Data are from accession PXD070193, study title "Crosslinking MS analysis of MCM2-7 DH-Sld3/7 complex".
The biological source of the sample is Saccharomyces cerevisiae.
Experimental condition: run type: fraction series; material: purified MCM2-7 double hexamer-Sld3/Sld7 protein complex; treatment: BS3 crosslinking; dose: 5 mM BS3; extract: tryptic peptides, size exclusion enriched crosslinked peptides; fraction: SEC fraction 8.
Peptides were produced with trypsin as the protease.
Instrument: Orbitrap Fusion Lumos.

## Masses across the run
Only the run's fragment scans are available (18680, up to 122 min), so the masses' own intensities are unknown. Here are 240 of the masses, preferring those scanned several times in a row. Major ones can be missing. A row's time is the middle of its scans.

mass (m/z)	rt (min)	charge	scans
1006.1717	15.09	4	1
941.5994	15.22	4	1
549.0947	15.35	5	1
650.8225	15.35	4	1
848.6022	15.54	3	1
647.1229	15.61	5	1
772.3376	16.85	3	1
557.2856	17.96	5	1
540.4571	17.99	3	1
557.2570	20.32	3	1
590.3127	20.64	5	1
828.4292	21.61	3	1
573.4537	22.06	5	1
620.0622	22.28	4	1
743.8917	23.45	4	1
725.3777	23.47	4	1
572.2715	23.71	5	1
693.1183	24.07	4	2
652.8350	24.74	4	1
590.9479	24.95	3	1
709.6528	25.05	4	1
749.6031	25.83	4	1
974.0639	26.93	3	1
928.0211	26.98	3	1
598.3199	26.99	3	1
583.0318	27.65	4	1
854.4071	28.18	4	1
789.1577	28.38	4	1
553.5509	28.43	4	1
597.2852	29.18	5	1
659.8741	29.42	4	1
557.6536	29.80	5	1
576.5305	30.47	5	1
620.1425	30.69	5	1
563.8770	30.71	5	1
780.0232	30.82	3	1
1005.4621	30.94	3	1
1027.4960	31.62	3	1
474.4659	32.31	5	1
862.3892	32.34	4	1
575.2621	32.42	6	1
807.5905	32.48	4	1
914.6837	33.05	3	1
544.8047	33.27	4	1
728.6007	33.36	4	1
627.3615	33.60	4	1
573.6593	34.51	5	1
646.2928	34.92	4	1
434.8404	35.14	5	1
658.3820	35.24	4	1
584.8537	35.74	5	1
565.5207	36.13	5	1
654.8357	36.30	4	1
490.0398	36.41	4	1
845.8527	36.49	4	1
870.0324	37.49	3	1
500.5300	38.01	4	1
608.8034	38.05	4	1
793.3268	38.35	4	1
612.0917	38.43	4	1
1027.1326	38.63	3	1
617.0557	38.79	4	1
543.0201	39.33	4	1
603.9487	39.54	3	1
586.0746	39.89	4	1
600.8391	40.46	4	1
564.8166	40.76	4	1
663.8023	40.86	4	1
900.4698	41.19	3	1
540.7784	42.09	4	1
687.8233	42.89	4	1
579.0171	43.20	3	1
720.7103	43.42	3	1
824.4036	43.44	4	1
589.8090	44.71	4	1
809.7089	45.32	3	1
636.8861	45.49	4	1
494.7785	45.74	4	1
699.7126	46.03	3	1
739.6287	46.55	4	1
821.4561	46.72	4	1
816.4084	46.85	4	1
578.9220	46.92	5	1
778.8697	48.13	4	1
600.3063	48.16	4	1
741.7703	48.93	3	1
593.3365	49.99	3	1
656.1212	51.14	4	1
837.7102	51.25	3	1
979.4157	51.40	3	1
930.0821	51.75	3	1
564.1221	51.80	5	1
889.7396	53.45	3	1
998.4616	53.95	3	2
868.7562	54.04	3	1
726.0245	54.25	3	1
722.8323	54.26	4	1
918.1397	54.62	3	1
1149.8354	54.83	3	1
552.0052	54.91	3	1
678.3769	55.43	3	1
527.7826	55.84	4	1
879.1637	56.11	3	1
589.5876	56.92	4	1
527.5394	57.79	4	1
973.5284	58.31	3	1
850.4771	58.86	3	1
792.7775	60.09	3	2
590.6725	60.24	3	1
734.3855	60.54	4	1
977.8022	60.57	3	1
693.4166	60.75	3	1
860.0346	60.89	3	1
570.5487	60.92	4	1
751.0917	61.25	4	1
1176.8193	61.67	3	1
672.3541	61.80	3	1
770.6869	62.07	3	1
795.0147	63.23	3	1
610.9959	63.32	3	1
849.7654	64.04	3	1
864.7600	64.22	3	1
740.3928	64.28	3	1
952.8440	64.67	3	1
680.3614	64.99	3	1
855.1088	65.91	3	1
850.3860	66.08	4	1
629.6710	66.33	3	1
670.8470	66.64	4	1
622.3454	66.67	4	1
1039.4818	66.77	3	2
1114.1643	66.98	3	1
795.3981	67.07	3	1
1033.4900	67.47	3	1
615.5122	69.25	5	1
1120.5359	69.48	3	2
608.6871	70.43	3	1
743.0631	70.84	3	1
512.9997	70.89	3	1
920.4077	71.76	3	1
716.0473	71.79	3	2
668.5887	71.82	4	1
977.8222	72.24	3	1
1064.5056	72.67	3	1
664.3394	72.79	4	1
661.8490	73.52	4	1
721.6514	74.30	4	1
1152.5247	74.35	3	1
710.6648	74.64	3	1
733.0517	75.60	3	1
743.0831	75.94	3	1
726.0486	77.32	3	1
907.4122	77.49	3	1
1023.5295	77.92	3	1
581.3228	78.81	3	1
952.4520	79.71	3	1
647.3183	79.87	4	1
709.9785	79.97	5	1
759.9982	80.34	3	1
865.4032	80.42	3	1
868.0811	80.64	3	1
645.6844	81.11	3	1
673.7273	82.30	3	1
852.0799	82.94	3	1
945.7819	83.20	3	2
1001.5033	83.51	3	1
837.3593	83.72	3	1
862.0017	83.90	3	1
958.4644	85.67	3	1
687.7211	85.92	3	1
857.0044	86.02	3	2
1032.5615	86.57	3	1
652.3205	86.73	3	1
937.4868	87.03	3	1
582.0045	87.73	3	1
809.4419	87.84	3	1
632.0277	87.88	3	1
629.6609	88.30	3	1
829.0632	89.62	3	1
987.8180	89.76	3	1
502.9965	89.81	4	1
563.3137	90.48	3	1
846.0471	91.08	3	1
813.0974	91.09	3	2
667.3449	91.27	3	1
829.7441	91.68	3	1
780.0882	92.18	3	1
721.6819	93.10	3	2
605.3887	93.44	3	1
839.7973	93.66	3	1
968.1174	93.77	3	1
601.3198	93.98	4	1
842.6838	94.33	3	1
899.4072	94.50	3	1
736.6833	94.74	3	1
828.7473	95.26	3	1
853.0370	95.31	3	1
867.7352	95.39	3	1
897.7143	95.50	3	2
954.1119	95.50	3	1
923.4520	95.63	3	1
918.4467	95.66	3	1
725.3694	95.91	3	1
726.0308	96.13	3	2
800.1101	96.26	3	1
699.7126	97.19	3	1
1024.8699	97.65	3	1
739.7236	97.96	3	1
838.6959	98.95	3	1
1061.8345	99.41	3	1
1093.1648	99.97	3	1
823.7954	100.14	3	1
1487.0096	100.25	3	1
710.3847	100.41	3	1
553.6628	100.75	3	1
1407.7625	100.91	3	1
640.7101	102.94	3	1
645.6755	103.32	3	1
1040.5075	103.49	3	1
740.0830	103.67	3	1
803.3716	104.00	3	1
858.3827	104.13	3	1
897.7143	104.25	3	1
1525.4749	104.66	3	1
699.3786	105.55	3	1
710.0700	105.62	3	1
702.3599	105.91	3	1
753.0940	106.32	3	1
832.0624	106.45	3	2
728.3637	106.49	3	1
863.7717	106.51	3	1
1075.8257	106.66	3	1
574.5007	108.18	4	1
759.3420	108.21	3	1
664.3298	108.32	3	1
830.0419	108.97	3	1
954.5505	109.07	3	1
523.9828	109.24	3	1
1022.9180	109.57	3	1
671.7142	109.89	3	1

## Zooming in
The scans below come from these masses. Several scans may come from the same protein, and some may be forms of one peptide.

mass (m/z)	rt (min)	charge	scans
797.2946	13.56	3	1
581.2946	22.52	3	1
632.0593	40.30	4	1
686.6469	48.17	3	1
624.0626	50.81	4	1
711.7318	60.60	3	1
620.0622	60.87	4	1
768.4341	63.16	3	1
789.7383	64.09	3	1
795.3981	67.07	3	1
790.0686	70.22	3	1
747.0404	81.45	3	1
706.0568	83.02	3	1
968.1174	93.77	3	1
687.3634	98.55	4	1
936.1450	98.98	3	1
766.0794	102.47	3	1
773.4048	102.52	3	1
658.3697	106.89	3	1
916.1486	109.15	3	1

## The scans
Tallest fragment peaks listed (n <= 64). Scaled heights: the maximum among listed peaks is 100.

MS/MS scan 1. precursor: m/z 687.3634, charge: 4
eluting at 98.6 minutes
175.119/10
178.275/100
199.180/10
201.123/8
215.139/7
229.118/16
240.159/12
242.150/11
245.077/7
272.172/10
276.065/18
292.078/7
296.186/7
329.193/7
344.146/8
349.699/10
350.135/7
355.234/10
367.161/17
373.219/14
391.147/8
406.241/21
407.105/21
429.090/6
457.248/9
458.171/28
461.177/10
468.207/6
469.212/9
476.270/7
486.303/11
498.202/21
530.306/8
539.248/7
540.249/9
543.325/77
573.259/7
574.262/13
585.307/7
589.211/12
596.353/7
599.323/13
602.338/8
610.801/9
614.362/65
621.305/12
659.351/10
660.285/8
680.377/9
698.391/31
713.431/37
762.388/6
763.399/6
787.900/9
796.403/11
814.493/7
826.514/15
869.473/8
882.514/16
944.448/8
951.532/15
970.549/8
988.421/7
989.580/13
Suggested sequence: QLLPM[+15.9949]VLASIDENTDTYLVAGLTPR, 98%
Source protein: Cell division control protein 45 (CDC45, Q08032)
Fragment annotation: 175.12 -> y(1) +R | 272.17 -> y(2) +P | 373.22 -> y(3) +T | 486.30 -> y(4) +L | 543.33 -> y(5) +G | 614.36 -> y(6) +A | 713.43 -> y(7) +V | 826.51 -> y(8) +L | 989.58 -> y(9) +Y | 242.15 -> b(2) +QL | 355.23 -> b(3) +L | 599.32 -> b(5) +PM[+15.9949] | 698.39 -> b(6) +V | 882.51 -> b(8) +LA | 596.35 -> y(6)-18 | 680.38 -> b(6)-18 | 951.53 -> b(9)-18 | 457.25 -> LPM[+15.9949]V internal

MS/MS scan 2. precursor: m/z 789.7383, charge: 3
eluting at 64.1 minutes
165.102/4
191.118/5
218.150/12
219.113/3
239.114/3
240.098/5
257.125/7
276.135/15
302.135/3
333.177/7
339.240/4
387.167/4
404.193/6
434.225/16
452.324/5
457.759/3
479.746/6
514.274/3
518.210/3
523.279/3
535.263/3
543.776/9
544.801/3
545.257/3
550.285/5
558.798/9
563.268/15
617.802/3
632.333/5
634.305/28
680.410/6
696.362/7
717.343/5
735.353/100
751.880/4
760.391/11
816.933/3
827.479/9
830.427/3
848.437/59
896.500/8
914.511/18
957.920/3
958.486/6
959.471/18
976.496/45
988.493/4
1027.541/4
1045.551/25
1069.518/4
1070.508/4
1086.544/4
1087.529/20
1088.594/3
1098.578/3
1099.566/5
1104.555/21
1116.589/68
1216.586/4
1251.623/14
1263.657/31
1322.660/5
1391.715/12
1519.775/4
Suggested sequence: KPILNNFSMAFQQITAETDAK, 99%
Source protein: Cell division control protein 45 (CDC45, Q08032)
Fragment annotation: 218.15 -> y(2) +AK | 333.18 -> y(3) +D | 434.23 -> y(4) +T | 563.27 -> y(5) +E | 634.31 -> y(6) +A | 735.35 -> y(7) +T | 848.44 -> y(8) +I | 976.50 -> y(9) +Q | 1104.56 -> y(10) +Q | 1251.62 -> y(11) +F | 1322.66 -> y(12) +A | 339.24 -> b(3) +KPI | 452.32 -> b(4) +L | 680.41 -> b(6) +NN | 827.48 -> b(7) +F | 914.51 -> b(8) +S | 457.76 -> b(8)^2+ | 1045.55 -> b(9) +M | 523.28 -> b(9)^2+ | 1116.59 -> b(10) +A | 558.80 -> b(10)^2+ | 1263.66 -> b(11) +F | 632.33 -> b(11)^2+ | 1391.72 -> b(12) +Q | 696.36 -> b(12)^2+ | 1519.78 -> b(13) +Q | 760.39 -> b(13)^2+ | 816.93 -> b(14)^2+ +I | 545.26 -> y(5)-18 | 717.34 -> y(7)-18 | 830.43 -> y(8)-18 | 958.49 -> y(9)-18 | 959.47 -> y(9)-17 | 479.75 -> y(9)-18^2+ | 1086.54 -> y(10)-18 | 1087.53 -> y(10)-17 | 543.78 -> y(10)-18^2+ | 617.80 -> y(11)-17^2+ | 896.50 -> b(8)-18 | 1027.54 -> b(9)-18 | 514.27 -> b(9)-18^2+ | 1098.58 -> b(10)-18 | 1099.57 -> b(10)-17 | 550.29 -> b(10)-17^2+ | 751.88 -> b(13)-17^2+ | 1088.59 -> a(10) | 191.12 -> AF-28 internal | 219.11 -> AF internal | 257.13 -> QQ internal | 276.14 -> FQ internal | 302.14 -> TAE internal | 404.19 -> FQQ internal

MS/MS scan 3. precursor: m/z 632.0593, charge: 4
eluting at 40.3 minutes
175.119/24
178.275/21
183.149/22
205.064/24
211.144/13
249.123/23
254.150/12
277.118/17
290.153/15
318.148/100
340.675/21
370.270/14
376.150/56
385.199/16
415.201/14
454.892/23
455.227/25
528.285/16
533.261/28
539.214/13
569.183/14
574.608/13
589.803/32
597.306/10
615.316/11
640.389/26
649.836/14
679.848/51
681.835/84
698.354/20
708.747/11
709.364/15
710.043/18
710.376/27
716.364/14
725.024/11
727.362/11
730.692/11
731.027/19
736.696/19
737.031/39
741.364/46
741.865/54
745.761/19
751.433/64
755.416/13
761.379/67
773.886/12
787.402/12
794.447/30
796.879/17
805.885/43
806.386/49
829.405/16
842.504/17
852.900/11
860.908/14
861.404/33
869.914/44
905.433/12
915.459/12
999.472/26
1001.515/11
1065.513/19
Suggested sequence: M[+15.9949]GIPLSTAQETWLYM[+31.9898]DHSIKR, 55%; M[+15.9949]GIPLSTAQETW[+31.9898]LYMDHSIKR, 35%; anything else, 10%
The site of the modification is ambiguous.
Source protein: Cell division control protein 45 (CDC45, Q08032)
Fragment annotation (top candidate): 175.12 -> y(1) +R | 640.39 -> y(5) | 755.42 -> y(6) +D | 741.36 -> y(11)^2+ | 805.89 -> y(12)^2+ +E | 869.91 -> y(13)^2+ +Q | 905.43 -> y(14)^2+ +A | 999.47 -> y(16)^2+ +ST | 736.70 -> y(18)^3+ +PL | 205.06 -> b(2) +M[+15.9949]G | 318.15 -> b(3) +I | 415.20 -> b(4) +P | 528.29 -> b(5) +L | 615.32 -> b(6) +S | 716.36 -> b(7) +T | 787.40 -> b(8) +A | 915.46 -> b(9) +Q | 681.84 -> y(10)-18^2+ | 796.88 -> y(12)-18^2+ | 860.91 -> y(13)-18^2+ | 861.40 -> y(13)-17^2+ | 254.15 -> b(3)-64 | 597.31 -> b(6)-18 | 698.35 -> b(7)-18 | 290.15 -> a(3) | 183.15 -> IP-28 internal | 211.14 -> IP internal | 737.03 -> y(18)^3+ iso1 | 741.87 -> y(11)^2+ iso1 | 806.39 -> y(12)^2+ iso1

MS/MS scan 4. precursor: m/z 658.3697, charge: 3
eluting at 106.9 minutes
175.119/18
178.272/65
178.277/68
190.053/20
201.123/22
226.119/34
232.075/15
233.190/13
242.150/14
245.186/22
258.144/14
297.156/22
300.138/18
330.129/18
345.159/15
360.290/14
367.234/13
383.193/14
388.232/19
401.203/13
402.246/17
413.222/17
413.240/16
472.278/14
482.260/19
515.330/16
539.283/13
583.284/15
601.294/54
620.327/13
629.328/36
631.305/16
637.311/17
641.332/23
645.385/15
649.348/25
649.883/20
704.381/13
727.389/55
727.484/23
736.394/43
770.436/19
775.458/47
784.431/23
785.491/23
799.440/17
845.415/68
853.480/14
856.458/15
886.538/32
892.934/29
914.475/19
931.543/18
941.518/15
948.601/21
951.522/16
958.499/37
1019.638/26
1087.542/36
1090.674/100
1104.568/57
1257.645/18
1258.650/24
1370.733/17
Suggested sequence: REDLSPFLEK[+42.0106]LTLSGLL, 90%
Source protein: Cell division control protein 45 (CDC45, Q08032)
Fragment annotation: 245.19 -> y(2) +LL | 601.29 -> b(5) | 845.42 -> b(7) +PF | 958.50 -> b(8) +L | 1087.54 -> b(9) +E | 1257.65 -> b(10) +K[+42.0106] | 629.33 -> b(10)^2+ | 1370.73 -> b(11) +L | 736.39 -> b(12)^2+ +T | 583.28 -> b(5)-18 | 620.33 -> b(10)-18^2+ | 727.39 -> b(12)-18^2+ | 258.14 -> LSG internal | 413.24 -> LEK[+42.0106] internal | 1258.65 -> b(10) iso1

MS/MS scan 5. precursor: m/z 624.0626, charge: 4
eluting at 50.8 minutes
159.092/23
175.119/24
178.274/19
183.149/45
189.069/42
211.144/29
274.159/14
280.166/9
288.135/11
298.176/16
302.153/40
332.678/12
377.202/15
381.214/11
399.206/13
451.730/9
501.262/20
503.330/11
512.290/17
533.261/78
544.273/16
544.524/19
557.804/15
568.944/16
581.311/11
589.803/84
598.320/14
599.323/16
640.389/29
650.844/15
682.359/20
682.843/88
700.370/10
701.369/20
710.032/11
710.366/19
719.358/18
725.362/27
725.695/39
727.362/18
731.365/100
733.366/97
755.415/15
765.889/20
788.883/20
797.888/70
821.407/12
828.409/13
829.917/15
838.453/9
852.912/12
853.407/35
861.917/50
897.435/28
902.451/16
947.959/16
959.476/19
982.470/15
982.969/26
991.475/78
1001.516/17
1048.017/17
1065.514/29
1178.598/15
Suggested sequence: MGIPLSTAQETWLYM[+15.9949]DHSIKR, 99%
Source protein: Cell division control protein 45 (CDC45, Q08032)
Fragment annotation: 175.12 -> y(1) +R | 503.33 -> y(4) +SIK | 640.39 -> y(5) +H | 755.42 -> y(6) +D | 902.45 -> y(7) +M[+15.9949] | 451.73 -> y(7)^2+ | 1065.51 -> y(8) +Y | 533.26 -> y(8)^2+ | 1178.60 -> y(9) +L | 589.80 -> y(9)^2+ | 682.84 -> y(10)^2+ +W | 733.37 -> y(11)^2+ +T | 797.89 -> y(12)^2+ +E | 861.92 -> y(13)^2+ +Q | 897.44 -> y(14)^2+ +A | 947.96 -> y(15)^2+ +T | 991.48 -> y(16)^2+ +S | 1048.02 -> y(17)^2+ +L | 731.37 -> y(18)^3+ +P | 189.07 -> b(2) +MG | 302.15 -> b(3) +I | 399.21 -> b(4) +P | 512.29 -> b(5) +L | 599.32 -> b(6) +S | 700.37 -> b(7) +T | 838.45 -> y(7)-64 | 1001.52 -> y(8)-64 | 501.26 -> y(8)-64^2+ | 557.80 -> y(9)-64^2+ | 650.84 -> y(10)-64^2+ | 701.37 -> y(11)-64^2+ | 765.89 -> y(12)-64^2+ | 788.88 -> y(12)-18^2+ | 829.92 -> y(13)-64^2+ | 852.91 -> y(13)-18^2+ | 853.41 -> y(13)-17^2+ | 959.48 -> y(16)-64^2+ | 982.47 -> y(16)-18^2+ | 982.97 -> y(16)-17^2+ | 581.31 -> b(6)-18 | 682.36 -> b(7)-18 | 274.16 -> a(3) | 183.15 -> IP-28 internal | 211.14 -> IP internal | 280.17 -> PLS-18 internal | 288.14 -> TW internal | 298.18 -> PLS internal | 598.32 -> PLSTAQ internal | 159.09 -> immonium W

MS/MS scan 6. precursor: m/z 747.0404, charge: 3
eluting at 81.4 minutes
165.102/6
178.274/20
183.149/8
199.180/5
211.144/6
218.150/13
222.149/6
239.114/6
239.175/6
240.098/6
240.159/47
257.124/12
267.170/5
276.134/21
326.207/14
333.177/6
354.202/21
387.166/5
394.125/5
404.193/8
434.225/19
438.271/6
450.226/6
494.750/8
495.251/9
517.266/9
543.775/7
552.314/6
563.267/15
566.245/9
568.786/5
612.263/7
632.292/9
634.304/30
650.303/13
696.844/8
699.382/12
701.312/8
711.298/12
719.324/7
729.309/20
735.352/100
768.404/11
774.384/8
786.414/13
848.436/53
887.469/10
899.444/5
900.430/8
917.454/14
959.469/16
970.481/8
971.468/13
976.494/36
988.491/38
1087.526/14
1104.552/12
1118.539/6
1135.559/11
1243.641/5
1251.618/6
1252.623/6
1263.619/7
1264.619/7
Relative to scan 2, the neutral mass is about 128.09 Da lighter. Recurring here: scan 2's y(4), y(5), y(6), y(7), y(8), y(9), y(10) and y(11). Moved by the same mass: scan 2's b(3) to 211.14 (b(2) here), b(6) to 552.31 (b(5) here), b(7) to 699.38 (b(6) here), b(8) to 786.41 (b(7) here), b(9) to 917.45 (b(8) here).
Suggested sequence: PILNNFSMAFQQITAETDAK, 99%
Source protein: Cell division control protein 45 (CDC45, Q08032)
Fragment annotation: 218.15 -> y(2) +AK | 333.18 -> y(3) +D | 434.23 -> y(4) +T | 563.27 -> y(5) +E | 634.30 -> y(6) +A | 735.35 -> y(7) +T | 848.44 -> y(8) +I | 976.49 -> y(9) +Q | 1104.55 -> y(10) +Q | 1251.62 -> y(11) +F | 211.14 -> b(2) +PI | 438.27 -> b(4) +LN | 552.31 -> b(5) +N | 699.38 -> b(6) +F | 786.41 -> b(7) +S | 917.45 -> b(8) +M | 988.49 -> b(9) +A | 1135.56 -> b(10) +F | 1263.62 -> b(11) +Q | 959.47 -> y(9)-17 | 1087.53 -> y(10)-17 | 543.78 -> y(10)-18^2+ | 768.40 -> b(7)-18 | 899.44 -> b(8)-18 | 900.43 -> b(8)-17 | 970.48 -> b(9)-18 | 971.47 -> b(9)-17 | 1118.54 -> b(10)-17 | 183.15 -> a(2) | 257.12 -> QQ internal | 276.13 -> FQ internal | 404.19 -> FQQ internal | 1252.62 -> y(11) iso1 | 1264.62 -> b(11) iso1

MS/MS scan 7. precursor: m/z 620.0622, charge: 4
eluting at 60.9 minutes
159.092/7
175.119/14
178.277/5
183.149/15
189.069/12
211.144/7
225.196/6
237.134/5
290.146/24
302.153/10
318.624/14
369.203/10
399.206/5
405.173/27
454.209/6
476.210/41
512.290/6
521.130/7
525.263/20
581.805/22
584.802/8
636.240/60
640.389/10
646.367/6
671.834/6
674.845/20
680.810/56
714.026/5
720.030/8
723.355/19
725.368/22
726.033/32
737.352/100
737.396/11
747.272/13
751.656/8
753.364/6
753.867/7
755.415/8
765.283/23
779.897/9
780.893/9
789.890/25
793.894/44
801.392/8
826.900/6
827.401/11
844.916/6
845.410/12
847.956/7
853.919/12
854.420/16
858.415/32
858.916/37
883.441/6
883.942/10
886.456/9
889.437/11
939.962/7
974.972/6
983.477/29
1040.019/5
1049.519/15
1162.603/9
Relative to scan 5, this peptide measures about 16.00 Da lighter. Shared peaks include scan 5's b(2), b(3), b(4), b(5), y(1), y(5) and y(6). Shifted by that mass, divided by the ion's charge: scan 5's y(7) to 886.46, y(8) to 1049.52, y(8)^2+ to 525.26, y(9) to 1162.60, y(9)^2+ to 581.81.
Suggested sequence: MGIPLSTAQETWLYMDHSIKR, 99%
Source protein: Cell division control protein 45 (CDC45, Q08032)
Fragment annotation: 175.12 -> y(1) +R | 640.39 -> y(5) | 755.42 -> y(6) +D | 886.46 -> y(7) +M | 1049.52 -> y(8) +Y | 525.26 -> y(8)^2+ | 1162.60 -> y(9) +L | 581.81 -> y(9)^2+ | 674.85 -> y(10)^2+ +W | 725.37 -> y(11)^2+ +T | 789.89 -> y(12)^2+ +E | 853.92 -> y(13)^2+ +Q | 889.44 -> y(14)^2+ +A | 939.96 -> y(15)^2+ +T | 983.48 -> y(16)^2+ +S | 1040.02 -> y(17)^2+ +L | 726.03 -> y(18)^3+ +P | 189.07 -> b(2) +MG | 302.15 -> b(3) +I | 399.21 -> b(4) +P | 512.29 -> b(5) +L | 369.20 -> y(6)-18^2+ | 844.92 -> y(13)-18^2+ | 845.41 -> y(13)-17^2+ | 974.97 -> y(16)-17^2+ | 159.09 -> immonium W | 854.42 -> y(13)^2+ iso1

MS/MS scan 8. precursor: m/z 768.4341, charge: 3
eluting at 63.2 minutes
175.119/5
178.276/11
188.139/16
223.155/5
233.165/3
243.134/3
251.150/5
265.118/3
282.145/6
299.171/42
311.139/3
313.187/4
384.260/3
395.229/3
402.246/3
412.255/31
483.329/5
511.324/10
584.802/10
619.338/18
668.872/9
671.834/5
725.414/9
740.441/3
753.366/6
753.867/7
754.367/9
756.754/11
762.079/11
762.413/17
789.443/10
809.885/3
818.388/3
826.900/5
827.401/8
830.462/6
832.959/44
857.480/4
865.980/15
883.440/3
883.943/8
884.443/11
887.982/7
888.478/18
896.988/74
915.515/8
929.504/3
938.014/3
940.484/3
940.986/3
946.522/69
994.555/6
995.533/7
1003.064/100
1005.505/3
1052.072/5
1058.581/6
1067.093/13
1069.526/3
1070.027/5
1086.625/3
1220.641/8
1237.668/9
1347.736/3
Suggested sequence: K[+42.0106]QLVQSQIVPIFGYSELRR, 90%
Source protein: Cell division control protein 45 (CDC45, Q08032)
Fragment annotation: 175.12 -> y(1) +R | 1237.67 -> y(10) | 619.34 -> y(10)^2+ | 668.87 -> y(11)^2+ +V | 725.41 -> y(12)^2+ +I | 789.44 -> y(13)^2+ +Q | 832.96 -> y(14)^2+ +S | 896.99 -> y(15)^2+ +Q | 946.52 -> y(16)^2+ +V | 1003.06 -> y(17)^2+ +L | 1067.09 -> y(18)^2+ +Q | 299.17 -> b(2) +K[+42.0106]Q | 412.26 -> b(3) +L | 511.32 -> b(4) +V | 865.98 -> b(15)^2+ | 1220.64 -> y(10)-17 | 887.98 -> y(15)-18^2+ | 888.48 -> y(15)-17^2+ | 938.01 -> y(16)-17^2+ | 994.56 -> y(17)-17^2+ | 1058.58 -> y(18)-17^2+ | 282.15 -> b(2)-17 | 395.23 -> b(3)-17 | 384.26 -> a(3) | 483.33 -> a(4) | 243.13 -> EL internal

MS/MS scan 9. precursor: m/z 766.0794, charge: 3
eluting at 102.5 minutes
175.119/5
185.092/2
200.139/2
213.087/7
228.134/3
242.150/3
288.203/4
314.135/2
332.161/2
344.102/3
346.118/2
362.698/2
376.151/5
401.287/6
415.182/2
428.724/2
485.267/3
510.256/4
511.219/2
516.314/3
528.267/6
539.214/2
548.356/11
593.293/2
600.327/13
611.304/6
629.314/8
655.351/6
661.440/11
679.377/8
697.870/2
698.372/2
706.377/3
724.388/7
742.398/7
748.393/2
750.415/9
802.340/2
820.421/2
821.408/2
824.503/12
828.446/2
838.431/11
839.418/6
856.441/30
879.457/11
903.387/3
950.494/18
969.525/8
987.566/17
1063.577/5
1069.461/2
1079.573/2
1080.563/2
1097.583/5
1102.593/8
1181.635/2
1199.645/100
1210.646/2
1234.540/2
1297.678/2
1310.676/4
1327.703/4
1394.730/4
Suggested sequence: TPDTLTLNIQPDYYLFLLR, 99%
Source protein: Cell division control protein 45 (CDC45, Q08032)
Fragment annotation: 175.12 -> y(1) +R | 288.20 -> y(2) +L | 401.29 -> y(3) +L | 548.36 -> y(4) +F | 661.44 -> y(5) +L | 824.50 -> y(6) +Y | 987.57 -> y(7) +Y | 1102.59 -> y(8) +D | 1199.65 -> y(9) +P | 600.33 -> y(9)^2+ | 1327.70 -> y(10) +Q | 314.14 -> b(3) +TPD | 415.18 -> b(4) +T | 528.27 -> b(5) +L | 629.31 -> b(6) +T | 742.40 -> b(7) +L | 856.44 -> b(8) +N | 969.53 -> b(9) +I | 1097.58 -> b(10) +Q | 1181.64 -> y(9)-18 | 1310.68 -> y(10)-17 | 655.35 -> y(10)-18^2+ | 510.26 -> b(5)-18 | 611.30 -> b(6)-18 | 724.39 -> b(7)-18 | 838.43 -> b(8)-18 | 839.42 -> b(8)-17 | 1079.57 -> b(10)-18 | 1080.56 -> b(10)-17 | 828.45 -> a(8) | 185.09 -> PD-28 internal | 200.14 -> LN-28 internal | 213.09 -> PD internal | 228.13 -> LN internal | 242.15 -> IQ internal | 376.15 -> PDY internal | 539.21 -> PDYY internal
Probably mixed in: ANC[+57.0215]VDEITPSFIAEAYDLLR (3+, m/z 766.38): 346.12 -> b(3) | 516.31 -> y(4) | 679.38 -> y(5) | 750.42 -> y(6) | 802.34 -> b(7) | 879.46 -> y(7) | 903.39 -> b(8) | 950.49 -> y(8) | 1063.58 -> y(9) | 1210.65 -> y(10) | 1234.54 -> b(11) | 1297.68 -> y(11) | 1394.73 -> y(12)

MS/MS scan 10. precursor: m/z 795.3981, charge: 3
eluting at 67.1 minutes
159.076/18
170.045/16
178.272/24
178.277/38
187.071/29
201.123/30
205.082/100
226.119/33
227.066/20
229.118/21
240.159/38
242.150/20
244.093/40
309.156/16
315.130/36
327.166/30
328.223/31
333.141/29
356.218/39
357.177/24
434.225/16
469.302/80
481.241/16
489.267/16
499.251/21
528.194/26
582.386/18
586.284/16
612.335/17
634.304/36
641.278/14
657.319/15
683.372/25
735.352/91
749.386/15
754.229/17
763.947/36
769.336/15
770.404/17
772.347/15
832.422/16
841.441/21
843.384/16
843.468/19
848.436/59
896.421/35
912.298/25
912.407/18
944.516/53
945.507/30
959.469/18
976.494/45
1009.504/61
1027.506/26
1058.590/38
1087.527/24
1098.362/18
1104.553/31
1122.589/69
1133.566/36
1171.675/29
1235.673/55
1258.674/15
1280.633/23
Suggested sequence: KPILN[+0.9840]NFSM[+15.9949]AFQQITAETDAK, 45%; KPILNN[+0.9840]FSM[+15.9949]AFQQITAETDAK, 35%; anything else, 20%
The site of the modification is ambiguous.
Source protein: Cell division control protein 45 (CDC45, Q08032)
Fragment annotation (top candidate): 434.23 -> y(4) | 634.30 -> y(6) +AE | 735.35 -> y(7) +T | 848.44 -> y(8) +I | 976.49 -> y(9) +Q | 1104.55 -> y(10) +Q | 1133.57 -> b(10) | 1280.63 -> b(11) +F | 201.12 -> y(2)-17 | 959.47 -> y(9)-17 | 1087.53 -> y(10)-17

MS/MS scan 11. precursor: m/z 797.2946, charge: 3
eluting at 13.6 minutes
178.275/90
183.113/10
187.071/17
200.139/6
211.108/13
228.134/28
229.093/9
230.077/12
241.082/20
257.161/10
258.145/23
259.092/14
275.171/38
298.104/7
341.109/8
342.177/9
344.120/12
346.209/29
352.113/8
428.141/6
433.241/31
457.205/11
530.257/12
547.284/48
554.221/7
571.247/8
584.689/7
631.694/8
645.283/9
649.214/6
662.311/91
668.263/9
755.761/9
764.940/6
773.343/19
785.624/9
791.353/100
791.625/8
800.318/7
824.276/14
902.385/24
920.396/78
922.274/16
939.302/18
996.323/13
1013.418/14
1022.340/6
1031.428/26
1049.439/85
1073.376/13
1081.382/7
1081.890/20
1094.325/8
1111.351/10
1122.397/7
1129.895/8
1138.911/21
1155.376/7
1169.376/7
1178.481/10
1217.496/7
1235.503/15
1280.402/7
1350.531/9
Suggested sequence: INNDNNDDTDGEEEEDNSAQK with an aluminium ion in place of three protons (+23.958 Da); the site is not settled, 90%
Source protein: Cell division control protein 45 (CDC45, Q08032)
Fragment annotation: 275.17 -> y(2) +QK | 346.21 -> y(3) +A | 433.24 -> y(4) +S | 547.28 -> y(5) +N | 662.31 -> y(6) +D | 791.35 -> y(7) +E | 920.40 -> y(8) +E | 1049.44 -> y(9) +E | 1178.48 -> y(10) +E | 1235.50 -> y(11) +G | 1350.53 -> y(12) +D | 228.13 -> b(2) +IN | 342.18 -> b(3) +N | 457.21 -> b(4) +D | 571.25 -> b(5) +N | 824.28 -> b(7) +ND[+23.9581] | 939.30 -> b(8) +D | 1155.38 -> b(10) +TD | 257.16 -> y(2)-18 | 258.15 -> y(2)-17 | 530.26 -> y(5)-17 | 645.28 -> y(6)-17 | 773.34 -> y(7)-18 | 902.39 -> y(8)-18 | 1031.43 -> y(9)-18 | 1217.50 -> y(11)-18 | 1129.90 -> y(20)-18^2+ | 211.11 -> b(2)-17 | 554.22 -> b(5)-17 | 668.26 -> b(6)-17 | 922.27 -> b(8)-17 | 1022.34 -> b(9)-18 | 200.14 -> a(2) | 791.63 -> precursor-17^3+ | 187.07 -> GE internal | 229.09 -> NN internal | 230.08 -> ND internal | 241.08 -> EE-18 internal | 259.09 -> EE internal | 344.12 -> NND internal

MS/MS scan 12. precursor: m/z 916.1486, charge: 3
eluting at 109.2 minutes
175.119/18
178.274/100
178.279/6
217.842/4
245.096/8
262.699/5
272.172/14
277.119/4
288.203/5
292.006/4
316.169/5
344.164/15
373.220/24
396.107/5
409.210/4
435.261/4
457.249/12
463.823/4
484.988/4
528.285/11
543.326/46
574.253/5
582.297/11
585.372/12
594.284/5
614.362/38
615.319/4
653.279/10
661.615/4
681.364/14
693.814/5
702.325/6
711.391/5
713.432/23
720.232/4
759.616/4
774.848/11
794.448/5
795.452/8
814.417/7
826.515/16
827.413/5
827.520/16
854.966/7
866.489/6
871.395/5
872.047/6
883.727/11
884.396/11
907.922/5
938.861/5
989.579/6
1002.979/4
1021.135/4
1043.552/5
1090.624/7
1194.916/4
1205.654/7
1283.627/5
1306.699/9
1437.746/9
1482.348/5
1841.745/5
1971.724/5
Same neutral mass as scan 1, at another charge, but 11 min later. Shared peaks include scan 1's y(1), y(2), y(3), y(5), y(6), y(7), y(8) and y(9).
Suggested sequence: QLLPM[+15.9949]VLASIDENTDTYLVAGLTPR, 90%
Source protein: Cell division control protein 45 (CDC45, Q08032)
Fragment annotation: 175.12 -> y(1) +R | 272.17 -> y(2) +P | 373.22 -> y(3) +T | 543.33 -> y(5) +GL | 614.36 -> y(6) +A | 713.43 -> y(7) +V | 826.52 -> y(8) +L | 989.58 -> y(9) +Y | 1090.62 -> y(10) +T | 1205.65 -> y(11) +D | 1306.70 -> y(12) +T | 435.26 -> b(4)-17 | 582.30 -> b(5)-17 | 681.36 -> b(6)-17 | 794.45 -> b(7)-17 | 344.16 -> PM[+15.9949]V internal | 457.25 -> LPM[+15.9949]V internal | 528.29 -> PM[+15.9949]VLA internal | 615.32 -> PM[+15.9949]VLAS internal | 827.52 -> y(8) iso1

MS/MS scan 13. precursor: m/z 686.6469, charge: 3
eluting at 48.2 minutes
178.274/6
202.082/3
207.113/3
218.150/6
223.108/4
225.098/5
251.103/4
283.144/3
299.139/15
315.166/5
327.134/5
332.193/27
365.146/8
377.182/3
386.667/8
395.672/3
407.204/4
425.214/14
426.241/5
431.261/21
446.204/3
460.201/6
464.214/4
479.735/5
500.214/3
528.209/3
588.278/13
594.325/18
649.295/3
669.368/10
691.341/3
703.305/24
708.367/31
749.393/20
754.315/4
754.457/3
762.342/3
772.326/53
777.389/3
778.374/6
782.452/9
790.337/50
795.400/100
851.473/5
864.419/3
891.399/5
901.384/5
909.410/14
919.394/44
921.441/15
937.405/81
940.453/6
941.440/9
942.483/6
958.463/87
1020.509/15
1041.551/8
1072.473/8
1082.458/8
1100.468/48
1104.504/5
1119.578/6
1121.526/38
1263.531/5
Suggested sequence: HSSLYDSFYYSNYVNAK, 99%
Source protein: Cell division control protein 45 (CDC45, Q08032)
Fragment annotation: 218.15 -> y(2) +AK | 332.19 -> y(3) +N | 431.26 -> y(4) +V | 594.33 -> y(5) +Y | 708.37 -> y(6) +N | 795.40 -> y(7) +S | 958.46 -> y(8) +Y | 479.74 -> y(8)^2+ | 1121.53 -> y(9) +Y | 225.10 -> b(2) +HS | 425.21 -> b(4) +SL | 588.28 -> b(5) +Y | 703.31 -> b(6) +D | 790.34 -> b(7) +S | 395.67 -> b(7)^2+ | 937.41 -> b(8) +F | 1100.47 -> b(9) +Y | 1263.53 -> b(10) +Y | 315.17 -> y(3)-17 | 691.34 -> y(6)-17 | 777.39 -> y(7)-18 | 778.37 -> y(7)-17 | 940.45 -> y(8)-18 | 941.44 -> y(8)-17 | 1104.50 -> y(9)-17 | 407.20 -> b(4)-18 | 772.33 -> b(7)-18 | 386.67 -> b(7)-18^2+ | 919.39 -> b(8)-18 | 460.20 -> b(8)-18^2+ | 1082.46 -> b(9)-18 | 762.34 -> a(7) | 909.41 -> a(8) | 1072.47 -> a(9) | 202.08 -> SN internal | 223.11 -> YS-28 internal | 251.10 -> YS internal | 299.14 -> YY-28 internal | 327.13 -> YY internal | 365.15 -> YSN internal | 377.18 -> NYV internal | 464.21 -> SNYV internal | 528.21 -> YYSN internal

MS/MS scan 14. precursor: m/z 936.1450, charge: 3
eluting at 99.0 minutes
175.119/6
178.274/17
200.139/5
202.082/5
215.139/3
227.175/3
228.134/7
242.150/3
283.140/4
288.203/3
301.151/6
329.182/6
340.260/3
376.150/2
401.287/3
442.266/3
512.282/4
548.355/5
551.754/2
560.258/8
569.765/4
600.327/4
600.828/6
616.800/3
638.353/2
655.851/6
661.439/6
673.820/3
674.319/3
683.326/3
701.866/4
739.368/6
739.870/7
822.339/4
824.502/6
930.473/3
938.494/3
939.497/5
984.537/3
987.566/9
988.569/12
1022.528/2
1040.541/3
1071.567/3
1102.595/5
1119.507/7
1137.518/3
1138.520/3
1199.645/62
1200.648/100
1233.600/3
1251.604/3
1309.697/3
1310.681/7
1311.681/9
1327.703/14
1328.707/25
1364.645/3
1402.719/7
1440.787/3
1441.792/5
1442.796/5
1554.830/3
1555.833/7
Suggested sequence: NSVKT[+79.9663]PDTLTLNIQPDYYLFLLR picked at isotope +2, 85%; NSVKT[+79.9663]PDTLTLN[+0.9840]IQPDYYLFLLR picked at isotope +1, 5%
The extra dalton could be deamidation or an isotope peak.
Source protein: Cell division control protein 45 (CDC45, Q08032)
Fragment annotation (top candidate): 175.12 -> y(1) +R | 288.20 -> y(2) +L | 401.29 -> y(3) +L | 548.36 -> y(4) +F | 661.44 -> y(5) +L | 824.50 -> y(6) +Y | 987.57 -> y(7) +Y | 1102.60 -> y(8) +D | 1199.65 -> y(9) +P | 600.33 -> y(9)^2+ | 1327.70 -> y(10) +Q | 1440.79 -> y(11) +I | 1554.83 -> y(12) +N | 202.08 -> b(2) +NS | 301.15 -> b(3) +V | 822.34 -> b(7) | 1137.52 -> b(10) +TLT | 1364.65 -> b(12) +LN | 739.37 -> b(13)^2+ +I | 1309.70 -> y(10)-18 | 1310.68 -> y(10)-17 | 283.14 -> b(3)-18 | 512.28 -> b(5)-98 | 938.49 -> b(9)-98 | 1119.51 -> b(10)-18 | 560.26 -> b(10)-18^2+ | 616.80 -> b(11)-18^2+ | 673.82 -> b(12)-18^2+ | 674.32 -> b(12)-17^2+ | 1402.72 -> precursor^2+ | 200.14 -> LN-28 internal | 215.14 -> TL internal | 227.18 -> LL internal | 228.13 -> LN internal | 242.15 -> IQ internal | 329.18 -> TLN internal | 376.15 -> PDY internal | 442.27 -> LTLN internal | 600.83 -> y(9)^2+ iso1 | 739.87 -> b(13)^2+ iso1 | 939.50 -> b(9)-98 iso1 | 988.57 -> y(7) iso1 | 1138.52 -> b(10) iso1 | 1200.65 -> y(9) iso1 | 1311.68 -> y(10)-17 iso1 | 1328.71 -> y(10) iso1 | 1441.79 -> y(11) iso1 | 1442.80 -> y(11) iso2 | 1555.83 -> y(12) iso1

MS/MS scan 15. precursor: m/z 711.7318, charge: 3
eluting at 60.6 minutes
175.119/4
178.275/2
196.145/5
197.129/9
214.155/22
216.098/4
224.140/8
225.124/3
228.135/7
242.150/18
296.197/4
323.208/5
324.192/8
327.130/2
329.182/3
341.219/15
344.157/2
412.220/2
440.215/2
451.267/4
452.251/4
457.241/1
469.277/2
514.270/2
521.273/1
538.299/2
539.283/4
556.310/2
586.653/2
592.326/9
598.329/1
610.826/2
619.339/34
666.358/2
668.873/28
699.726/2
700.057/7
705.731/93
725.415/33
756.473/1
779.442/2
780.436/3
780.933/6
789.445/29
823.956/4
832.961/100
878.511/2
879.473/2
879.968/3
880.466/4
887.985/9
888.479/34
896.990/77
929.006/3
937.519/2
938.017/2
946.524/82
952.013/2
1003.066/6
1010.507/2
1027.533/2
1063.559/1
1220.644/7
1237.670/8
Against scan 8, the neutral mass is about 170.11 Da lighter. Recurring here: scan 8's y(10)^2+, y(11)^2+, y(12)^2+, y(13)^2+, y(14)^2+, y(15)^2+, y(16)^2+ and y(17)^2+. Shifted by that mass: that scan's b(3) to 242.15 (b(2) here), b(4) to 341.22 (b(3) here).
Suggested sequence: QLVQSQIVPIFGYSELRR, 99%
Source protein: Cell division control protein 45 (CDC45, Q08032)
Fragment annotation: 175.12 -> y(1) +R | 880.47 -> y(7) | 1027.53 -> y(8) +F | 514.27 -> y(8)^2+ | 1237.67 -> y(10) +PI | 619.34 -> y(10)^2+ | 668.87 -> y(11)^2+ +V | 725.42 -> y(12)^2+ +I | 789.45 -> y(13)^2+ +Q | 832.96 -> y(14)^2+ +S | 896.99 -> y(15)^2+ +Q | 598.33 -> y(15)^3+ | 946.52 -> y(16)^2+ +V | 1003.07 -> y(17)^2+ +L | 242.15 -> b(2) +QL | 341.22 -> b(3) +V | 469.28 -> b(4) +Q | 556.31 -> b(5) +S | 1010.51 -> y(8)-17 | 1220.64 -> y(10)-17 | 610.83 -> y(10)-17^2+ | 780.93 -> y(13)-17^2+ | 823.96 -> y(14)-18^2+ | 887.99 -> y(15)-18^2+ | 888.48 -> y(15)-17^2+ | 937.52 -> y(16)-18^2+ | 938.02 -> y(16)-17^2+ | 224.14 -> b(2)-18 | 225.12 -> b(2)-17 | 323.21 -> b(3)-18 | 324.19 -> b(3)-17 | 451.27 -> b(4)-18 | 452.25 -> b(4)-17 | 538.30 -> b(5)-18 | 539.28 -> b(5)-17 | 666.36 -> b(6)-18 | 779.44 -> b(7)-18 | 878.51 -> b(8)-18 | 214.16 -> a(2) | 705.73 -> precursor-18^3+ | 197.13 -> VP internal | 216.10 -> QS internal | 228.14 -> VQ internal | 329.18 -> SQI internal | 344.16 -> QSQ internal | 457.24 -> QSQI internal

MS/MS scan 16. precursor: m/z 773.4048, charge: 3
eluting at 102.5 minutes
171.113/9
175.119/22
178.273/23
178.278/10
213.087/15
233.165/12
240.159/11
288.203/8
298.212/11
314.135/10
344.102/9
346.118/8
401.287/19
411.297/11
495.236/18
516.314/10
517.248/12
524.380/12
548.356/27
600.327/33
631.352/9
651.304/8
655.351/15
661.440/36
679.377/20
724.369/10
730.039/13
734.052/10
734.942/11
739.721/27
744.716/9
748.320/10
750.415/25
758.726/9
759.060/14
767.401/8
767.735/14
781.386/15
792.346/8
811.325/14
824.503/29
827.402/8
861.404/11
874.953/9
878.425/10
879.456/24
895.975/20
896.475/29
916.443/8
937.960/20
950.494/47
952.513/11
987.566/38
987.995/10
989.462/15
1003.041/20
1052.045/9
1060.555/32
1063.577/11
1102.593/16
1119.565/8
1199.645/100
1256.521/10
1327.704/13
Suggested sequence: none found

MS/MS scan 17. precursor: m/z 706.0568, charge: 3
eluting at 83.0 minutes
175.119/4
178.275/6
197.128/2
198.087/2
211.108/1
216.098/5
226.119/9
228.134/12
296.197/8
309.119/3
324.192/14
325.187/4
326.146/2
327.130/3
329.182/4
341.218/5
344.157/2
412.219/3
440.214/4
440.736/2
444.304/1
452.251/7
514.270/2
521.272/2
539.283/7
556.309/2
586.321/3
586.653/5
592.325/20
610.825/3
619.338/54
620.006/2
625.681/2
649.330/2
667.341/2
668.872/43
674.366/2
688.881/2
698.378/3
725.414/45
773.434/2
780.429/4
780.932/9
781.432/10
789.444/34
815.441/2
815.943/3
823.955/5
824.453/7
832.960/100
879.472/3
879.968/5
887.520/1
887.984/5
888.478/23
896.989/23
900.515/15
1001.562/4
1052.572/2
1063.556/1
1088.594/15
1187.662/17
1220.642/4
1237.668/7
Against scan 15, the neutral mass is about 17.03 Da lighter. Shared peaks include scan 15's y(8)^2+, y(10), y(10)^2+, y(11)^2+, y(12)^2+, y(13)^2+, y(14)^2+ and y(15)^2+. Moved by the same mass: that scan's b(3) to 324.19, b(4) to 452.25, b(5) to 539.28.
Suggested sequence: [-17.0265]-QLVQSQIVPIFGYSELRR, 99%
Source protein: Cell division control protein 45 (CDC45, Q08032)
Fragment annotation: 175.12 -> y(1) +R | 444.30 -> y(3) +LR | 440.74 -> y(7)^2+ | 514.27 -> y(8)^2+ +F | 1237.67 -> y(10) +PI | 619.34 -> y(10)^2+ | 668.87 -> y(11)^2+ +V | 725.41 -> y(12)^2+ +I | 789.44 -> y(13)^2+ +Q | 832.96 -> y(14)^2+ +S | 896.99 -> y(15)^2+ +Q | 324.19 -> b(3) +[-17.0265]-QLV | 452.25 -> b(4) +Q | 539.28 -> b(5) +S | 667.34 -> b(6) +Q | 780.43 -> b(7) +I | 1220.64 -> y(10)-17 | 610.83 -> y(10)-17^2+ | 780.93 -> y(13)-17^2+ | 823.96 -> y(14)-18^2+ | 824.45 -> y(14)-17^2+ | 887.98 -> y(15)-18^2+ | 888.48 -> y(15)-17^2+ | 521.27 -> b(5)-18 | 649.33 -> b(6)-18 | 197.13 -> a(2) | 296.20 -> a(3) | 198.09 -> QS-18 internal | 216.10 -> QS internal | 228.13 -> VQ internal | 326.15 -> QSQ-18 internal | 329.18 -> SQI internal | 341.22 -> LVQ internal | 344.16 -> QSQ internal | 781.43 -> y(13)-17^2+ iso1

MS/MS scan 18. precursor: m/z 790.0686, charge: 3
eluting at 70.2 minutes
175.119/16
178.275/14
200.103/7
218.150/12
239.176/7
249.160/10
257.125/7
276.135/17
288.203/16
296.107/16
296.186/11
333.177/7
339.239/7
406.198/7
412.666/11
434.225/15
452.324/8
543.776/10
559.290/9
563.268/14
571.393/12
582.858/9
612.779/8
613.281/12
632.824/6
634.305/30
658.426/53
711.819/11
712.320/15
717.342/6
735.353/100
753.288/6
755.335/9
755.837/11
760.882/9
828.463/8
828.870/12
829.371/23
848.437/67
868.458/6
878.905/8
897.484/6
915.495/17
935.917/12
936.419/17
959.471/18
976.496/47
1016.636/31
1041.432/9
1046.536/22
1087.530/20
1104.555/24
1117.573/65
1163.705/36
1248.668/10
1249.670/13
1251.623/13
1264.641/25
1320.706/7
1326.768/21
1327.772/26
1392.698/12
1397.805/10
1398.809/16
Relative to scan 2, the neutral mass is about 0.99 Da heavier. Recurring here: that scan's y(4), y(5), y(6), y(7), y(8), y(9), y(10) and y(11). Moved by the same mass, divided by the ion's charge: that scan's b(7) to 828.46, b(8) to 915.50, b(9) to 1046.54, b(10) to 1117.57, b(10)^2+ to 559.29.
Suggested sequence: KPILNN[+0.9840]FSMAFQQITAETDAK, 50%; KPILN[+0.9840]NFSMAFQQITAETDAK, 45%
The site of the modification is ambiguous.
Source protein: Cell division control protein 45 (CDC45, Q08032)
Fragment annotation (top candidate): 218.15 -> y(2) +AK | 333.18 -> y(3) +D | 434.23 -> y(4) +T | 563.27 -> y(5) +E | 634.31 -> y(6) +A | 735.35 -> y(7) +T | 848.44 -> y(8) +I | 976.50 -> y(9) +Q | 1104.56 -> y(10) +Q | 1251.62 -> y(11) +F | 339.24 -> b(3) +KPI | 452.32 -> b(4) +L | 828.46 -> b(7) +NN[+0.9840]F | 915.50 -> b(8) +S | 1046.54 -> b(9) +M | 1117.57 -> b(10) +A | 559.29 -> b(10)^2+ | 1264.64 -> b(11) +F | 632.82 -> b(11)^2+ | 1392.70 -> b(12) +Q | 760.88 -> b(13)^2+ +Q | 717.34 -> y(7)-18 | 959.47 -> y(9)-17 | 1087.53 -> y(10)-17 | 543.78 -> y(10)-18^2+ | 897.48 -> b(8)-18 | 257.13 -> QQ internal | 276.14 -> FQ internal

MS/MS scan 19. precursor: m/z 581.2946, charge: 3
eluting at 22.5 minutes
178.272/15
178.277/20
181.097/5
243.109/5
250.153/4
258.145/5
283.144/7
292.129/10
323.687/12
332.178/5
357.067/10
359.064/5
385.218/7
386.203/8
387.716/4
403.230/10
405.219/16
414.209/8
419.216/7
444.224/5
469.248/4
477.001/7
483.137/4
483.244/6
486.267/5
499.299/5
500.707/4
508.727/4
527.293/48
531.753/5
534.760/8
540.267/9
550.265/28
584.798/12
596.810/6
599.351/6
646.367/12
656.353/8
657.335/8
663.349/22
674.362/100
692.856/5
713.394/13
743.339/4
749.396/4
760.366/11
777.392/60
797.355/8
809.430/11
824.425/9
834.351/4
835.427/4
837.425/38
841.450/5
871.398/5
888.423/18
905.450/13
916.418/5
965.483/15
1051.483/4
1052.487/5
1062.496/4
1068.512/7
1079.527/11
Suggested sequence: QREIFYQNLM[+15.9949]QQK, 99%
Source protein: 6-phosphofructo-2-kinase 1 (PFK26, P40433)
Fragment annotation: 403.23 -> y(3) +QQK | 550.27 -> y(4) +M[+15.9949] | 663.35 -> y(5) +L | 332.18 -> y(5)^2+ | 777.39 -> y(6) +N | 905.45 -> y(7) +Q | 1068.51 -> y(8) +Y | 534.76 -> y(8)^2+ | 414.21 -> b(3) +QRE | 527.29 -> b(4) +I | 674.36 -> b(5) +F | 837.43 -> b(6) +Y | 419.22 -> b(6)^2+ | 965.48 -> b(7) +Q | 483.24 -> b(7)^2+ | 1079.53 -> b(8) +N | 540.27 -> b(8)^2+ | 596.81 -> b(9)^2+ +L | 258.15 -> y(2)-17 | 385.22 -> y(3)-18 | 386.20 -> y(3)-17 | 486.27 -> y(4)-64 | 599.35 -> y(5)-64 | 713.39 -> y(6)-64 | 760.37 -> y(6)-17 | 841.45 -> y(7)-64 | 888.42 -> y(7)-17 | 1051.48 -> y(8)-17 | 656.35 -> b(5)-18 | 657.34 -> b(5)-17 | 1062.50 -> b(8)-17 | 531.75 -> b(8)-17^2+ | 499.30 -> a(4) | 646.37 -> a(5) | 809.43 -> a(6) | 243.11 -> QN internal | 292.13 -> YQ internal | 1052.49 -> y(8)-17 iso1

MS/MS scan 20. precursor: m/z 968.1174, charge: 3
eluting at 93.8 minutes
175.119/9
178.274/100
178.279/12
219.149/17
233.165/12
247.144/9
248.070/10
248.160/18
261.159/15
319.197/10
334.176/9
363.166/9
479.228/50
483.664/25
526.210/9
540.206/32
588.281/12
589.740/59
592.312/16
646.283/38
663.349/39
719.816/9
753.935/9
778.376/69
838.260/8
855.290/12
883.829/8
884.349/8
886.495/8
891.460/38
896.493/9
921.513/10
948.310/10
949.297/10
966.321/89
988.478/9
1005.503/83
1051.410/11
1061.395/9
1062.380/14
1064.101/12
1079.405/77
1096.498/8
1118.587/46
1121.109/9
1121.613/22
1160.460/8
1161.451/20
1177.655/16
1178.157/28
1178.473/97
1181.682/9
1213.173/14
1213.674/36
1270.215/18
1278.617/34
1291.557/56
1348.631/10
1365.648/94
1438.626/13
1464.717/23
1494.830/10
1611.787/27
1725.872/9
Suggested sequence: NSSSHSSC[+47.9847]QLVIFVSC[+57.0215]LNIDALC[+57.0215]ATK, 75%; anything else, 25%
Source protein: Cell division control protein 45 (CDC45, Q08032), if the peptide is right
Fragment annotation: 248.16 -> y(2) +TK | 319.20 -> y(3) +A | 479.23 -> y(4) +C[+57.0215] | 592.31 -> y(5) +L | 663.35 -> y(6) +A | 778.38 -> y(7) +D | 891.46 -> y(8) +I | 1005.50 -> y(9) +N | 1118.59 -> y(10) +L | 1278.62 -> y(11) +C[+57.0215] | 1365.65 -> y(12) +S | 1464.72 -> y(13) +V | 1611.79 -> y(14) +F | 838.26 -> b(8) | 966.32 -> b(9) +Q | 483.66 -> b(9)^2+ | 1079.41 -> b(10) +L | 540.21 -> b(10)^2+ | 1178.47 -> b(11) +V | 589.74 -> b(11)^2+ | 1291.56 -> b(12) +I | 646.28 -> b(12)^2+ | 1438.63 -> b(13) +F | 719.82 -> b(13)^2+ | 988.48 -> y(9)-17 | 1348.63 -> y(12)-17 | 948.31 -> b(9)-18 | 949.30 -> b(9)-17 | 1061.40 -> b(10)-18 | 1062.38 -> b(10)-17 | 1160.46 -> b(11)-18 | 1161.45 -> b(11)-17 | 1051.41 -> a(10) | 219.15 -> FV-28 internal | 233.17 -> IF-28 internal | 247.14 -> FV internal | 248.07 -> SC[+57.0215] internal | 261.16 -> IF internal | 334.18 -> FVS internal

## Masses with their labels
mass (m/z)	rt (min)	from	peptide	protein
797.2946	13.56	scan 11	INNDNNDDTDGEEEEDNSAQK plus an aluminium ion in place of three protons (+23.958 Da), site not determined	CDC45
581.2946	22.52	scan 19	QREIFYQNLM[+15.9949]QQK	PFK26
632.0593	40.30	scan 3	M[+15.9949]GIPLSTAQETWLYM[+31.9898]DHSIKR (site uncertain)	CDC45
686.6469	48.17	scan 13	HSSLYDSFYYSNYVNAK	CDC45
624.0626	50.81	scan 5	MGIPLSTAQETWLYM[+15.9949]DHSIKR	CDC45
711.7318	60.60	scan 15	QLVQSQIVPIFGYSELRR	CDC45
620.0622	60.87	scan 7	MGIPLSTAQETWLYMDHSIKR	CDC45
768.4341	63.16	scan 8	K[+42.0106]QLVQSQIVPIFGYSELRR	CDC45
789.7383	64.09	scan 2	KPILNNFSMAFQQITAETDAK	CDC45
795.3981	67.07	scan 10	KPILN[+0.9840]NFSM[+15.9949]AFQQITAETDAK (site uncertain)	CDC45
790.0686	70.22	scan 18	KPILNN[+0.9840]FSMAFQQITAETDAK (site uncertain)	CDC45
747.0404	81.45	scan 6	PILNNFSMAFQQITAETDAK	CDC45
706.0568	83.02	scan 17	[-17.0265]-QLVQSQIVPIFGYSELRR	CDC45
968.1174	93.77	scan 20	NSSSHSSC[+47.9847]QLVIFVSC[+57.0215]LNIDALC[+57.0215]ATK (uncertain)	CDC45, if the peptide is right
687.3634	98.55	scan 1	QLLPM[+15.9949]VLASIDENTDTYLVAGLTPR	CDC45
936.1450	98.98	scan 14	NSVKT[+79.9663]PDTLTLNIQPDYYLFLLR picked at isotope +2	CDC45
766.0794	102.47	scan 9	TPDTLTLNIQPDYYLFLLR	CDC45
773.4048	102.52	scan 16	no label	-
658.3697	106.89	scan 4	REDLSPFLEK[+42.0106]LTLSGLL	CDC45
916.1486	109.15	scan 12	QLLPM[+15.9949]VLASIDENTDTYLVAGLTPR	CDC45

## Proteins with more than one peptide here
- Scans 1, 2, 3, 4, 5, 6, 7, 8, 9, 10, 11, 12, 13, 14, 15, 17 and 18: 11 peptides of Cell division control protein 45 (CDC45, Q08032). These scans cover residues 51-69, 308-347, 366-386, 445-465, 563-587, 599-619 and 634-650 of its 650 residues. Scan 20 may belong here too.